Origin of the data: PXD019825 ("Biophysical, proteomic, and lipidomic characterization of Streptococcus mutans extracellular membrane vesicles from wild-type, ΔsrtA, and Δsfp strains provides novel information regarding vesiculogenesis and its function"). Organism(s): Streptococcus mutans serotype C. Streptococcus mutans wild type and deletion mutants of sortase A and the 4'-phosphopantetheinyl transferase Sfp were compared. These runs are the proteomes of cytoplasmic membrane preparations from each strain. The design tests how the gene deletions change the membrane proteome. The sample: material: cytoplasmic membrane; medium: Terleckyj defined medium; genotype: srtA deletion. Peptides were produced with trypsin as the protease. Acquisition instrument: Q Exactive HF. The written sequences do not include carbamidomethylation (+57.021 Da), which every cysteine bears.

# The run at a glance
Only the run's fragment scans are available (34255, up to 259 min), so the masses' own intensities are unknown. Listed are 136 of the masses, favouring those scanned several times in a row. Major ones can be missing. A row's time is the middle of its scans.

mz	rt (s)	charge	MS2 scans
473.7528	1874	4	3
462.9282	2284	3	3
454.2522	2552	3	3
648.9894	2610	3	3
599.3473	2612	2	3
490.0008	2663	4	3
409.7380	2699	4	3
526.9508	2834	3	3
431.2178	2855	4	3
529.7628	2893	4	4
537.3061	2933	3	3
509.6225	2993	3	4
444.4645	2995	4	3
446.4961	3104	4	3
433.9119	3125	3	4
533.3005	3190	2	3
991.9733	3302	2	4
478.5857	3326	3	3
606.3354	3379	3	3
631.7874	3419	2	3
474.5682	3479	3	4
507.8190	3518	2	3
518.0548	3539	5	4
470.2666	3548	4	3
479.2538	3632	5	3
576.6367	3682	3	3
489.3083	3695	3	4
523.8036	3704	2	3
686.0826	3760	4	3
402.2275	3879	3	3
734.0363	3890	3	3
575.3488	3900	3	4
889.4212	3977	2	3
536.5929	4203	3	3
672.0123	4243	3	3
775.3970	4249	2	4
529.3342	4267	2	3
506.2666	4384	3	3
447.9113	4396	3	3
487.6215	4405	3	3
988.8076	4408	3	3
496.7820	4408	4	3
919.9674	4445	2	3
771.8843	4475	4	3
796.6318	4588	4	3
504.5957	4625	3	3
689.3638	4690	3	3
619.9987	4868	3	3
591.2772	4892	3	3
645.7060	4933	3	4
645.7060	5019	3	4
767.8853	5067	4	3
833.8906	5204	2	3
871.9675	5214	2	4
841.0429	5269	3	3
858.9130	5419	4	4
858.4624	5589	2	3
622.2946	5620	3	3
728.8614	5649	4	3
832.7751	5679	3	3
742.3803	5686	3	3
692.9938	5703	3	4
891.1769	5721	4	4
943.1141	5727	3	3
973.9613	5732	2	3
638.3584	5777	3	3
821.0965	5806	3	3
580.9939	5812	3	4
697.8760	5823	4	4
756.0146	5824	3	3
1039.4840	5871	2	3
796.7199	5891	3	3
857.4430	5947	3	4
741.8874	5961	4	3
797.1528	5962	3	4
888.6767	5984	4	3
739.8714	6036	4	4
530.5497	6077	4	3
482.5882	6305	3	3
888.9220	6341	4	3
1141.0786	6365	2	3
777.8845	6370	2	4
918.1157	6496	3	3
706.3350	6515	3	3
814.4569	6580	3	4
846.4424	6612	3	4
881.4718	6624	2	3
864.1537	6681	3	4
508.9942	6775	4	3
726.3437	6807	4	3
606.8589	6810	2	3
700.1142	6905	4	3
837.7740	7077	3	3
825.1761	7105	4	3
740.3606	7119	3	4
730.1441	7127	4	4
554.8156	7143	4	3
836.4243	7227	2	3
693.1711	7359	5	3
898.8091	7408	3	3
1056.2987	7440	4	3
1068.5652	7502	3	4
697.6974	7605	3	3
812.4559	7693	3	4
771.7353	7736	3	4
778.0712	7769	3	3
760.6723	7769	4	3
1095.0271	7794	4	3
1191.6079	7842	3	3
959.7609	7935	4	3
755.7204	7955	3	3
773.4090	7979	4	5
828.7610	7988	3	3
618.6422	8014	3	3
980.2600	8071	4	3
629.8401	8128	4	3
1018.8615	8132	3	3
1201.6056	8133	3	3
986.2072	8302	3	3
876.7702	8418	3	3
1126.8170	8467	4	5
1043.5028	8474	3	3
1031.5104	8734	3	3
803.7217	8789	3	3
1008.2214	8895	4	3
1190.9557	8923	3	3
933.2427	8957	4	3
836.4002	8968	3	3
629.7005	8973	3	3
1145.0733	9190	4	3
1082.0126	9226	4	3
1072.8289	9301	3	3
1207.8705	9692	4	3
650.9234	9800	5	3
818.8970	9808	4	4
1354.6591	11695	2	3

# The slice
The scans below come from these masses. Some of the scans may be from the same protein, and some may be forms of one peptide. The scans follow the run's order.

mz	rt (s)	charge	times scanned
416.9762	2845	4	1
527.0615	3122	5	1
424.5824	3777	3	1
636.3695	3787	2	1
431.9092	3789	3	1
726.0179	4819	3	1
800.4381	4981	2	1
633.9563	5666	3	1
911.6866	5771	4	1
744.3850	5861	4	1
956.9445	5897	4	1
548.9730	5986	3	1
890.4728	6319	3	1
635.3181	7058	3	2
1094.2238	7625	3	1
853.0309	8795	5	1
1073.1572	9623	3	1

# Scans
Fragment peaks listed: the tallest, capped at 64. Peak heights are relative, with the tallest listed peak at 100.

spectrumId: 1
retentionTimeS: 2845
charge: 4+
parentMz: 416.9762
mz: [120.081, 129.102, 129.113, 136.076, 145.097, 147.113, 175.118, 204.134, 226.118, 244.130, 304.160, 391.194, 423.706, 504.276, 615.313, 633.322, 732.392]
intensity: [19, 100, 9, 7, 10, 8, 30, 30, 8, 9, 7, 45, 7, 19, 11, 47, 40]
Candidate sequences:
#1 TAKEFLDKVELSER: 0.90
From: ABC transporter ATP-binding protein (IGS65_003820, A0AAX1K4E5)
Identified fragments: y5 (633.322) | y3 (391.194) | y6 (732.392) | y1 (175.118) | y4 (504.276) | Imm-F (120.081) | y5-H2O (615.313) | a2 (145.097) | y4-NH3^2+ (244.130) | Imm-R (129.113) | y2 (304.160)

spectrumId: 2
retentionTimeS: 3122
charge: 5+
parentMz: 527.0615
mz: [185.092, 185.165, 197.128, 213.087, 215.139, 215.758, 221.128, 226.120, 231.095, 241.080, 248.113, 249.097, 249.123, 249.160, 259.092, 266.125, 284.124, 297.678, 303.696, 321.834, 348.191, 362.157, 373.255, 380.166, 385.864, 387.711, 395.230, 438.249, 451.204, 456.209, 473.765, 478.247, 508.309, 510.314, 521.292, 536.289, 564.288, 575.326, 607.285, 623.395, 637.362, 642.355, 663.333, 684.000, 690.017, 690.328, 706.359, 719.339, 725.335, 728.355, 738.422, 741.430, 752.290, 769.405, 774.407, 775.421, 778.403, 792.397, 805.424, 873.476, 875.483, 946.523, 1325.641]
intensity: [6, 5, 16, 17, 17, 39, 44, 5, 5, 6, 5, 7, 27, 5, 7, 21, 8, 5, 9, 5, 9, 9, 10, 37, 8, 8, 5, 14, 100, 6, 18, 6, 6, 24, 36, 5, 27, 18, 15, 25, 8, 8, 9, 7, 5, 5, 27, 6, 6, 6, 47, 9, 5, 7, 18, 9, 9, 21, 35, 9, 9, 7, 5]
Candidate sequences:
#1 HQNAIEEINKEYTDAHDIHVVR: 0.99
From: lipoate--protein ligase (lplA, Q8DWD3)
Identified fragments: b4 (451.204) | y6 (738.422) | b3 (380.166) | b5 (564.288) | y5 (623.395) | y4 (510.314) | b2 (266.125) | y8^2+ (473.765) | y7^2+ (438.249) | y3 (373.255) | y11^2+ (663.333) | b3-H2O (362.157) | y7 (875.483) | int EE (259.092) | b2-NH3 (249.097) | y8 (946.523) | int EE-H2O (241.080) | y12-NH3^2+ (719.339) | int EE-CO (231.095) | y11 (1325.641) | y17^3+ (690.017) | a5 (536.289) | b2-H2O (248.113)

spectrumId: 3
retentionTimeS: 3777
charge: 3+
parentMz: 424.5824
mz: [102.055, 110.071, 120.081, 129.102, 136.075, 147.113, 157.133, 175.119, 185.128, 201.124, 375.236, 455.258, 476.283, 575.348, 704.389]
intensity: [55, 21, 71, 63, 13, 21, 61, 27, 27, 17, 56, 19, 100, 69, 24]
Candidate sequences:
#1 ALAAAGLEVTSIR: 0.99
From: Small ribosomal subunit protein uS11 (rpsK, P59378)
Identified fragments: y4 (476.283) | y5 (575.348) | a2 (157.133) | y3 (375.236) | Imm-E (102.055) | y1 (175.119) | b2 (185.128) | y6 (704.389) | b6 (455.258) | int VT (201.124)

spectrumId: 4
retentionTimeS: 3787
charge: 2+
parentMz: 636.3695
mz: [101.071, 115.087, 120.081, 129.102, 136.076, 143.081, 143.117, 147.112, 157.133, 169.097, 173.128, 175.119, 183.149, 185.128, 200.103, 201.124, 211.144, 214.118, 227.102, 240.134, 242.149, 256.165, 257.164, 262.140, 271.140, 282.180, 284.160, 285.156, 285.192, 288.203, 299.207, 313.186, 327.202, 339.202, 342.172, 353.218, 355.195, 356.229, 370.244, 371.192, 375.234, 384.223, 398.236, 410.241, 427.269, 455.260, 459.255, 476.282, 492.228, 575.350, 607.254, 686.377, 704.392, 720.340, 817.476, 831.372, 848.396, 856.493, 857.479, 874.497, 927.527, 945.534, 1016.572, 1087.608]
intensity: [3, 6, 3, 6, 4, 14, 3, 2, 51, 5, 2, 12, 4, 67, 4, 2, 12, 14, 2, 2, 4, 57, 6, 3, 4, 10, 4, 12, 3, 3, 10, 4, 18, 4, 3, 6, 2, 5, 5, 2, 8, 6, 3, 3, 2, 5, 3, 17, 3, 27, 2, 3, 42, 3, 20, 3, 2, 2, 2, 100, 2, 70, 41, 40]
Same neutral mass as scan 3, at another charge and at about the same time. Shared peaks include scan 3's b2, b6, y1, y3, y4, y5 and y6.
Candidate sequences:
#1 ALAAAGLEVTSIR: 0.99
From: Small ribosomal subunit protein uS11 (rpsK, P59378)
Identified fragments: y8 (874.497) | y9 (945.534) | b2 (185.128) | b3 (256.165) | a2 (157.133) | y6 (704.392) | y10 (1016.572) | y11 (1087.608) | y5 (575.350) | y7 (817.476) | b4 (327.202) | y4 (476.282) | int AAA (214.118) | int AA (143.081) | y1 (175.119) | a4 (299.207) | y3 (375.234) | int AA-CO (115.087) | b6 (455.260) | a5 (370.244) | int AAG (200.103) | int AAGL (313.186) | int AAAG (271.140) | int AGL (242.149) | y6-H2O (686.377) | y4-NH3 (459.255) | b5 (398.236) | y2 (288.203) | y8-H2O (856.493) | int VT (201.124) | y9-H2O (927.527) | a6 (427.269) | int AGLE (371.192) | y8-NH3 (857.479) | int VT-CO (173.128)

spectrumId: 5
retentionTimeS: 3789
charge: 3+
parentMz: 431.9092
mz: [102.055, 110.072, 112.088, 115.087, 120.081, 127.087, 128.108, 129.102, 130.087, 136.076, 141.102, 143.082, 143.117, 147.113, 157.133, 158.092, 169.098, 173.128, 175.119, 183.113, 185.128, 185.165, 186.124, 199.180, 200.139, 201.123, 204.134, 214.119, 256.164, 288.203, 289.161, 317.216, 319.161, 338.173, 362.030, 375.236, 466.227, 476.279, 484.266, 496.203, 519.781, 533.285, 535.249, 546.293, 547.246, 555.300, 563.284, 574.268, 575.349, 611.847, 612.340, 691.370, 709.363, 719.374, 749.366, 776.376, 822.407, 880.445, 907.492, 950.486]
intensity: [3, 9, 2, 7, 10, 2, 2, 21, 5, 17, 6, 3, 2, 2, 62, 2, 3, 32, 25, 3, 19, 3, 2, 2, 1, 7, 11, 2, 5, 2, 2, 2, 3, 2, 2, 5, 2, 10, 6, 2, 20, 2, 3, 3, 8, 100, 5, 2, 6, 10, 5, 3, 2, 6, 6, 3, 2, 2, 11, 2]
Relative to scan 3, this peptide measures about 21.98 Da heavier. Shared peaks include that scan's b2, y1, y3, y4 and y5.
Candidate sequences:
#1 ALAAAGLEVTSIR with a sodium ion in place of a proton (+21.982 Da) (unlocalised): 0.90
From: Small ribosomal subunit protein uS11 (rpsK, P59378)
Identified fragments: y11^2+ (555.300) | a2 (157.133) | int VT-CO (173.128) | y1 (175.119) | y10^2+ (519.781) | b2 (185.128) | y4 (476.279) | y12^2+ (611.847) | int AA-CO (115.087) | int VT (201.123) | b8 (719.374) | y9^2+ (484.266) | y5 (575.349) | b3 (256.164) | y3 (375.236) | int AA (143.082) | a8 (691.370) | int VT-H2O (183.113) | y11-H2O^2+ (546.293) | y9-NH3 (950.486) | y2 (288.203) | y1-NH3 (158.092) | y6-NH3 (709.363) | int AAA (214.119) | Imm-R-NH3 (112.088)

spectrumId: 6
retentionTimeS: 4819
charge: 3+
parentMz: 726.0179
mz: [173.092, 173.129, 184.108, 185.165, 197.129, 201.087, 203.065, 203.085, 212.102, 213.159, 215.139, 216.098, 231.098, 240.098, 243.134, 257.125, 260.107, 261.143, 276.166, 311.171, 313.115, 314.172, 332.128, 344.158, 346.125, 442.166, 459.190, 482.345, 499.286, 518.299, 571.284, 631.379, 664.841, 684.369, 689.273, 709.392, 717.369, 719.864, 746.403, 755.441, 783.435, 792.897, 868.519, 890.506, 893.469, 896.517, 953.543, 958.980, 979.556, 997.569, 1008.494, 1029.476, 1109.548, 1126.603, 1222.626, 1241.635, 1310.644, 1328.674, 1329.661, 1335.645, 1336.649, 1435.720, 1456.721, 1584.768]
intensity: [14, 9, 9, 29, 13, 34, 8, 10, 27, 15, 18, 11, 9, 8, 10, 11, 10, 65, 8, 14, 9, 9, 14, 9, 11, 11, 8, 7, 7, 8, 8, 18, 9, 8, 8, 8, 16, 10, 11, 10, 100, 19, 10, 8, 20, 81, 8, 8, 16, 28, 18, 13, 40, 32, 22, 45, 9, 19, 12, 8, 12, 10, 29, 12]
Candidate sequences:
#1 IVIRDGEITEDSQQMAELE: 0.99
From: ABC transporter ATP-binding protein (IGS65_003820, A0AAX1K4E5)
Identified fragments: b7 (783.435) | b8 (896.517) | y2 (261.143) | b11 (1241.635) | int AE (201.087) | b10 (1126.603) | a2 (185.165) | b13 (1456.721) | b9 (997.569) | b12 (1328.674) | b14^2+ (792.897) | int IT (215.139) | b9-H2O (979.556) | b2 (213.159) | int AE-CO (173.092) | int MAE (332.128) | int IT-H2O (197.129) | b14 (1584.768) | int QQ (257.125) | int TED (346.125) | int SQ (216.098) | int QM (260.107) | int MA (203.085) | a8 (868.519) | a7 (755.441) | b13-H2O^2+ (719.864) | y2-H2O (243.134) | int SQQ (344.158) | b12-H2O (1310.644) | int AEL (314.172) | int TE (231.098) | b12^2+ (664.841) | int DS (203.065) | b4 (482.345) | b9^2+ (499.286)

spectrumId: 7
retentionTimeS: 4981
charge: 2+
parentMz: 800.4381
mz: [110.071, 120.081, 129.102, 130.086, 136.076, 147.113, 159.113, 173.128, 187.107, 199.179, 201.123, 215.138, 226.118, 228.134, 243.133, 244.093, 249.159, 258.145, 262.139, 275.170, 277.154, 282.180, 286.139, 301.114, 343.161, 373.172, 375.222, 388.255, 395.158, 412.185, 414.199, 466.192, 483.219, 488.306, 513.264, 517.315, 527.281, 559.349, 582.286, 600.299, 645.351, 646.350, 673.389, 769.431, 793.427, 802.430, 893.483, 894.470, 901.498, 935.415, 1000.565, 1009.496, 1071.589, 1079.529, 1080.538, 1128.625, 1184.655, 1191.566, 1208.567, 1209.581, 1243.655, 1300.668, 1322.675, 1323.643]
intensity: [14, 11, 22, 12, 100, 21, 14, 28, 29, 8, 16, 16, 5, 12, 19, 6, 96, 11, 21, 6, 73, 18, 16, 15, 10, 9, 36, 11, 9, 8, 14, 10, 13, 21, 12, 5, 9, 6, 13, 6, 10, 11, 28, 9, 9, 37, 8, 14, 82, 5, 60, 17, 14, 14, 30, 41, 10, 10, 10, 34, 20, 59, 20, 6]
Candidate sequences:
#1 VSIGDGAVVENAILDK: 0.90
From: Glycogen biosynthesis protein GlgD (glgD, Q8DT54)
Identified fragments: y8 (901.498) | y9 (1000.565) | y13 (1300.668) | y11 (1128.625) | y7 (802.430) | y3 (375.222) | b2 (187.107) | int SI-CO (173.128) | y6 (673.389) | y1-H2O (129.102) | y1 (147.113) | y2 (262.139) | y4 (488.306) | y12 (1243.655) | b3-H2O (282.180) | int SI (201.123) | int IGD (286.139) | int GDGA (301.114) | int VENA (414.199) | a2 (159.113) | b7-H2O (582.286) | y1-NH3 (130.086) | int GAV (228.134) | int SIG (258.145) | int VEN (343.161) | int SIGD (373.172) | int EN (244.093) | b7 (600.299) | y5 (559.349)
Looks chimeric with: YLIEADTFEQLQK, charge 2, m/z 799.41; its peaks: y2 (275.170) | b2 (277.154) | y3 (388.255) | y5 (645.351) | y9 (1079.529) | b11 (1323.643)

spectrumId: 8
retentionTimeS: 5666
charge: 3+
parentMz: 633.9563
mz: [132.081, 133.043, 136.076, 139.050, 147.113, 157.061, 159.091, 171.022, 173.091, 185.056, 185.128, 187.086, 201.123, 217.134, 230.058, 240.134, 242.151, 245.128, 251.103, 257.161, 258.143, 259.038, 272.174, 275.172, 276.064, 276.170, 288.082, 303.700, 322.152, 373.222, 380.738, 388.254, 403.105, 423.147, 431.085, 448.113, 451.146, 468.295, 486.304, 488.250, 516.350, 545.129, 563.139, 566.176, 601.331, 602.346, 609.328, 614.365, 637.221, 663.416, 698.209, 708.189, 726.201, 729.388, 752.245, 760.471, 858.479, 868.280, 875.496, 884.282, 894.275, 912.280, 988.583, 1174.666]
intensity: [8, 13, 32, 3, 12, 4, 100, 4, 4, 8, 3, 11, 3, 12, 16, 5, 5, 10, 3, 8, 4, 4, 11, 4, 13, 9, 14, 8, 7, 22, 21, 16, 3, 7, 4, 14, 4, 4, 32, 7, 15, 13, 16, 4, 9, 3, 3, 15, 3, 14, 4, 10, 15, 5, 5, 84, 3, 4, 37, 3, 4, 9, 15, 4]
Candidate sequences:
#1 CDGDDYWIDPFKLQK: 0.99
From: Glycosyltransferase (IGS65_003980, A0AAX1K4J5)
Identified fragments: Imm-W (159.091) | y6 (760.471) | y7 (875.496) | int PFKL (486.304) | Imm-Y (136.076) | int PFK (373.222) | y6^2+ (380.738) | b5 (563.139) | y3 (388.254) | b6 (726.201) | y8 (988.583) | y4 (516.350) | int PFKLQ (614.365) | b4 (448.113) | int DGD (288.082) | y5 (663.416) | b2 (276.064) | a1 (133.043) | b5-H2O (545.129) | y1 (147.113) | int PF-CO (217.134) | int PF (245.128) | b6-H2O (708.189) | int FK (276.170) | b7 (912.280) | y2-H2O (257.161) | int DPFK (488.250) | int LQ (242.151) | b7-H2O (894.275) | y9 (1174.666) | y2 (275.172) | a6 (698.209) | int GDDY (451.146) | y2-NH3 (258.143) | y7-NH3 (858.479) | a7 (884.282)

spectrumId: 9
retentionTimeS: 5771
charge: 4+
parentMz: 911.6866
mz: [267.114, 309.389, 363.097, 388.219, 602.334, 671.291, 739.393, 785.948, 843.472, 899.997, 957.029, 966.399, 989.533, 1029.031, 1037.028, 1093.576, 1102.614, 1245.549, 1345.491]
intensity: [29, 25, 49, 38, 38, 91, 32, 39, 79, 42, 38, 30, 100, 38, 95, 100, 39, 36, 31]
Candidate sequences:
#1 SGSDQTIYMSCDILCNIDLQQVIHLHNANKR: 0.90
From: Glycogen biosynthesis protein GlgD (glgD, Q8DT54)
Identified fragments: y18^2+ (1093.576) | y8 (989.533) | y17^2+ (1037.028) | b7-H2O (671.291) | y14^2+ (843.472) | int SCD (363.097) | y15^2+ (899.997) | y13^2+ (785.948) | y9 (1102.614) | y5 (602.334) | y16^2+ (957.029) | y6 (739.393) | b12 (1345.491) | b9-NH3 (966.399)

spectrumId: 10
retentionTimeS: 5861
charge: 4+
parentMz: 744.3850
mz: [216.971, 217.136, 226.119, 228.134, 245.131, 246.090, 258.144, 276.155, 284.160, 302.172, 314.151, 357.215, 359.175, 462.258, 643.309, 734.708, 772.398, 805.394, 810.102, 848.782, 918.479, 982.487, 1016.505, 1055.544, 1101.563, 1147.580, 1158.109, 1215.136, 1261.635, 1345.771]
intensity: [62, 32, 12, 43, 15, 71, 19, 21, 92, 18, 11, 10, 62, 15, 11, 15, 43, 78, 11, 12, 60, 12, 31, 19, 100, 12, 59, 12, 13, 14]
Candidate sequences:
#1 STLMNIIGLLDRPSSGTYHLSQQSVEK: 0.90
From: ABC transporter ATP-binding protein (IGS65_003820, A0AAX1K4E5)
Identified fragments: y20^2+ (1101.563) | b3-H2O (284.160) | y7 (805.394) | int MN (246.090) | int LMN (359.175) | y8 (918.479) | y21^2+ (1158.109) | int NI (228.134) | y21^3+ (772.398) | int LM-CO (217.136) | y18^2+ (1016.505) | y2 (276.155) | y2-H2O (258.144) | y9 (1055.544) | b3 (302.172) | y4 (462.258) | int LM (245.131) | y20^3+ (734.708) | y22^3+ (810.102) | b6-NH3 (643.309) | y3-H2O (357.215)

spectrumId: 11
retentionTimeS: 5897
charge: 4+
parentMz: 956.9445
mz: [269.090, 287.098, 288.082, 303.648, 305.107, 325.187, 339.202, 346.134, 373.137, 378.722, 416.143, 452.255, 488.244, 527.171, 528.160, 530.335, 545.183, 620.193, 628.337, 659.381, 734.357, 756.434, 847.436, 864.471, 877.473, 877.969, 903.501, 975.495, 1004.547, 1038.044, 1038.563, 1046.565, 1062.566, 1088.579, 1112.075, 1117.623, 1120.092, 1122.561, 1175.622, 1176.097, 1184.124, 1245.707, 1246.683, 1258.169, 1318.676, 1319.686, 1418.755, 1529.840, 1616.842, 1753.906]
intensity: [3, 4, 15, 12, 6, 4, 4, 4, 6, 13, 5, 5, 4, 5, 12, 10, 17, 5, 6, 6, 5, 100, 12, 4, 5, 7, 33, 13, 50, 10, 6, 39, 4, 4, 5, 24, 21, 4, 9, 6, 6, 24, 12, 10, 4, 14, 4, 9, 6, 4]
Candidate sequences:
#1 GDDQEFSEENCFQFPLQHSGNIQLTFPENIRK: 0.90
From: Glycosyltransferase (IGS65_003980, A0AAX1K4J5)
Identified fragments: y6 (756.434) | y8 (1004.547) | y18^2+ (1046.565) | y7 (903.501) | y10 (1245.707) | y9 (1117.623) | y19^2+ (1120.092) | b5 (545.183) | b3 (288.082) | y6^2+ (378.722) | b5-NH3 (528.160) | y4 (530.335) | y18-NH3^2+ (1038.044) | y13 (1529.840) | y20-NH3^2+ (1175.622) | y15^2+ isotope (877.969) | int DQE (373.137) | y5 (659.381) | y20^2+ (1184.124) | b4 (416.143) | b5-H2O (527.171) | y7^2+ (452.255) | y15^2+ (877.473) | y15 (1753.906) | int PLQ (339.202)

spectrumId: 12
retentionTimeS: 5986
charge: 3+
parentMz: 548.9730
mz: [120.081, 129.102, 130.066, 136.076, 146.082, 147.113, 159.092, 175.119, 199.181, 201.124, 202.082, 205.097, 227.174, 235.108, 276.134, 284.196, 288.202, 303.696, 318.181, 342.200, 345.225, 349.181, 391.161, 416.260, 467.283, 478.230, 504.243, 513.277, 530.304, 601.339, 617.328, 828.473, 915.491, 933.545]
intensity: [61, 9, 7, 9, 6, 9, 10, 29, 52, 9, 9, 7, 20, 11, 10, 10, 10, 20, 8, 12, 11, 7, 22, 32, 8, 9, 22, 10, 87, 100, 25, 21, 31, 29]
Candidate sequences:
#1 LIDFQLSNLANAGIR: 0.99
From: Glycogen biosynthesis protein GlgD (glgD, Q8DT54)
Identified fragments: y6 (601.339) | y5 (530.304) | Imm-F (120.081) | a2 (199.181) | y4 (416.260) | y9 (915.491) | y1 (175.119) | b5 (617.328) | int DFQ (391.161) | int IDFQ (504.243) | y8 (828.473) | b2 (227.174) | b3 (342.200) | y3 (345.225) | y2 (288.202) | int FQ (276.134) | y5-NH3 (513.277) | int SN (202.082) | int LS (201.124)

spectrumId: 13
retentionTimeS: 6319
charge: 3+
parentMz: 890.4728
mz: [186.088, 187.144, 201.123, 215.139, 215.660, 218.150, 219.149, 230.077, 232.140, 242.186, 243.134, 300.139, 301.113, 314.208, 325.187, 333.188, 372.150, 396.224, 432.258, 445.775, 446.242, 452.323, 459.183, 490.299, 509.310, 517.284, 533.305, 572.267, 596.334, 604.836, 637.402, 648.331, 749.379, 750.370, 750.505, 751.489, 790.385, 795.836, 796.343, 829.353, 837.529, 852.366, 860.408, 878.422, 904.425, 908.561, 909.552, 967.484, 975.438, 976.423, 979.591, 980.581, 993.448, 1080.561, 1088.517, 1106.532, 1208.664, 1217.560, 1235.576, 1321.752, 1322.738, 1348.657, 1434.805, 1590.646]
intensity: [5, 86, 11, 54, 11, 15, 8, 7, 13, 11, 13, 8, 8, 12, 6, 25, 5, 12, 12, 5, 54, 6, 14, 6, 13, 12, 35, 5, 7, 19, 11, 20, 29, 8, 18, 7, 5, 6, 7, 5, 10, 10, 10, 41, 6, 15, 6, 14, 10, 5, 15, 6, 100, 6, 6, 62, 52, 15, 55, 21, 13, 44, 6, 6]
Candidate sequences:
#1 KLPINAISAANDILEIDETDTVTGR: 0.99
From: Glycogen biosynthesis protein GlgD (glgD, Q8DT54)
Identified fragments: y9 (993.448) | y10 (1106.532) | y11 (1235.576) | int LE-CO (215.139) | b12 (1208.664) | y12 (1348.657) | y8 (878.422) | y5 (533.305) | y7 (749.379) | y3 (333.188) | b13 (1321.752) | y6 (648.331) | b12^2+ (604.836) | b4-NH3^2+ (218.150) | b10 (979.591) | y11-H2O (1217.560) | b9 (908.561) | int LE (243.134) | y2 (232.140) | int PINAI (509.310) | int PINA (396.224) | y4 (432.258) | b2 (242.186) | int IS (201.123) | b6 (637.402) | y8-H2O (860.408) | y9-H2O (975.438) | int AND (301.113) | int ND (230.077) | y10-H2O (1088.517) | b4 (452.323) | int PIN (325.187) | b10^2+ (490.299) | int NA (186.088) | y9-NH3 (976.423) | b9-H2O^2+ (445.775) | int AAND (372.150)

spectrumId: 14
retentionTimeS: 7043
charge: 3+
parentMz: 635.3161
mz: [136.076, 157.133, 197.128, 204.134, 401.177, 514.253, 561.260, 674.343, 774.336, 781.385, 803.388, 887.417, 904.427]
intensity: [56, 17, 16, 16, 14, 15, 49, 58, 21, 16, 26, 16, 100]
Candidate sequences:
#1 TGNQIMELLTELNNEGK: 0.99
From: ABC transporter ATP-binding protein (IGS65_003820, A0AAX1K4E5)
Identified fragments: y8 (904.427) | y6 (674.343) | y5 (561.260) | y7 (803.388) | b7 (774.336) | y2 (204.134) | b8 (887.417) | b5 (514.253) | b4 (401.177)

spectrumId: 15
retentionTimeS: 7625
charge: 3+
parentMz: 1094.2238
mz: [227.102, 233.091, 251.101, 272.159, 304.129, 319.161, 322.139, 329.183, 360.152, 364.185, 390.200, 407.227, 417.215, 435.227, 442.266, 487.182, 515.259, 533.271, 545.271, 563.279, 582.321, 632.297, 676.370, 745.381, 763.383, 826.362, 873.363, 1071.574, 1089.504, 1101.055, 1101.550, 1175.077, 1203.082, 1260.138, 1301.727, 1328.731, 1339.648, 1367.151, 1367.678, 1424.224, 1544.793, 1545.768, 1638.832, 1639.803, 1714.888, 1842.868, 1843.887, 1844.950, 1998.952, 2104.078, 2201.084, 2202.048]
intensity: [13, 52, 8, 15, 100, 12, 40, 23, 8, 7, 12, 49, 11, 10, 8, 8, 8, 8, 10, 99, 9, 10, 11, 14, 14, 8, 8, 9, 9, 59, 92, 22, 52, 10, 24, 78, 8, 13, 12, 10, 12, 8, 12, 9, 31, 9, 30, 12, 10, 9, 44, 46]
Candidate sequences:
#1 YSAILGSAIGFPEMEGLTDTRPLANLPFDGK: 0.90
From: Glycogen biosynthesis protein GlgD (glgD, Q8DT54)
Identified fragments: b3-H2O (304.129) | y5 (563.279) | y20^2+ isotope (1101.550) | y12 (1328.731) | y20^2+ (1101.055) | b2-H2O (233.091) | y22^2+ (1203.082) | a4 (407.227) | y20 (2201.084) | b3 (322.139) | y16 (1714.888) | int LGSA (329.183) | int SAI (272.159) | b8-H2O (745.381) | int PE (227.102) | y14 (1544.793) | y3 (319.161) | b4-H2O (417.215) | y6 (676.370) | y5-H2O (545.271) | b4 (435.227) | y10 (1071.574) | y19 (2104.078) | int PFD (360.152) | b2 (251.101) | int PEME (487.182)

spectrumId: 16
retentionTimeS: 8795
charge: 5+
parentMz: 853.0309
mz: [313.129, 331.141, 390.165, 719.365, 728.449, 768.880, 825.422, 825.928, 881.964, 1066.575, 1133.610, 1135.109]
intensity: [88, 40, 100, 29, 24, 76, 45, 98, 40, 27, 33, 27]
Candidate sequences:
#1 GSWIGEAIDSFLKQETSFPYEIIIVDDASTDHSVHIIK: 0.60
From: Glycosyltransferase (IGS65_003980, A0AAX1K4J5), if the peptide is right
Identified fragments: int PYE (390.165) | b3-H2O (313.129) | y14^2+ (768.880) | y15^2+ (825.422) | y16^2+ (881.964) | b3 (331.141)

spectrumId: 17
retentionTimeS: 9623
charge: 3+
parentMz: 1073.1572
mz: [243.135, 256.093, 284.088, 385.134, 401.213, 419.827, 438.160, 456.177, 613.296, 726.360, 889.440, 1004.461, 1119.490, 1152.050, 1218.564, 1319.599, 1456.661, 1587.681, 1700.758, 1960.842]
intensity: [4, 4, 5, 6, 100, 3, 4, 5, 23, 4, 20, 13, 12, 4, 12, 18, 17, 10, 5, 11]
Candidate sequences: unassigned

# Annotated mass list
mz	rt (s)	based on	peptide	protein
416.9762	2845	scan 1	TAKEFLDKVELSER	ABC transporter ATP-binding protein (A0AAX1K4E5)
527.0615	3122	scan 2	HQNAIEEINKEYTDAHDIHVVR	lplA
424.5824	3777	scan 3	ALAAAGLEVTSIR	rpsK
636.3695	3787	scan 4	ALAAAGLEVTSIR	rpsK
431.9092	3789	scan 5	ALAAAGLEVTSIR and a sodium ion in place of a proton (+21.982 Da), position not fixed by the fragments	rpsK
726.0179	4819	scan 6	IVIRDGEITEDSQQMAELE	ABC transporter ATP-binding protein (A0AAX1K4E5)
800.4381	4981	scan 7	VSIGDGAVVENAILDK	glgD
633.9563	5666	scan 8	CDGDDYWIDPFKLQK	Glycosyltransferase (A0AAX1K4J5)
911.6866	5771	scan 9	SGSDQTIYMSCDILCNIDLQQVIHLHNANKR	glgD
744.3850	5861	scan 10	STLMNIIGLLDRPSSGTYHLSQQSVEK	ABC transporter ATP-binding protein (A0AAX1K4E5)
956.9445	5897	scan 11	GDDQEFSEENCFQFPLQHSGNIQLTFPENIRK	Glycosyltransferase (A0AAX1K4J5)
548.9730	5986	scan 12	LIDFQLSNLANAGIR	glgD
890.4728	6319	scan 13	KLPINAISAANDILEIDETDTVTGR	glgD
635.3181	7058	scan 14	TGNQIMELLTELNNEGK	ABC transporter ATP-binding protein (A0AAX1K4E5)
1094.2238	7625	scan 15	YSAILGSAIGFPEMEGLTDTRPLANLPFDGK	glgD
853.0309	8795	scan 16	GSWIGEAIDSFLKQETSFPYEIIIVDDASTDHSVHIIK (uncertain)	Glycosyltransferase (A0AAX1K4J5), if the peptide is right
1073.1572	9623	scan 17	no label	-

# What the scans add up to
- Scans 1, 6, 10 and 14: 4 peptides of ABC transporter ATP-binding protein (IGS65_003820, A0AAX1K4E5). These scans cover residues 51-77, 127-140, 182-198 and 217-235 of its 235 residues.
- Scans 7, 9, 12, 13 and 15: 5 peptides of Glycogen biosynthesis protein GlgD (glgD, Q8DT54). These scans cover residues 6-36, 39-53, 115-145, 153-177 and 330-345 of its 377 residues.
- Scans 8 and 11: 2 peptides of Glycosyltransferase (IGS65_003980, A0AAX1K4J5). These scans cover residues 91-105 and 286-317 of its 465 residues. Scan 16 may belong here too.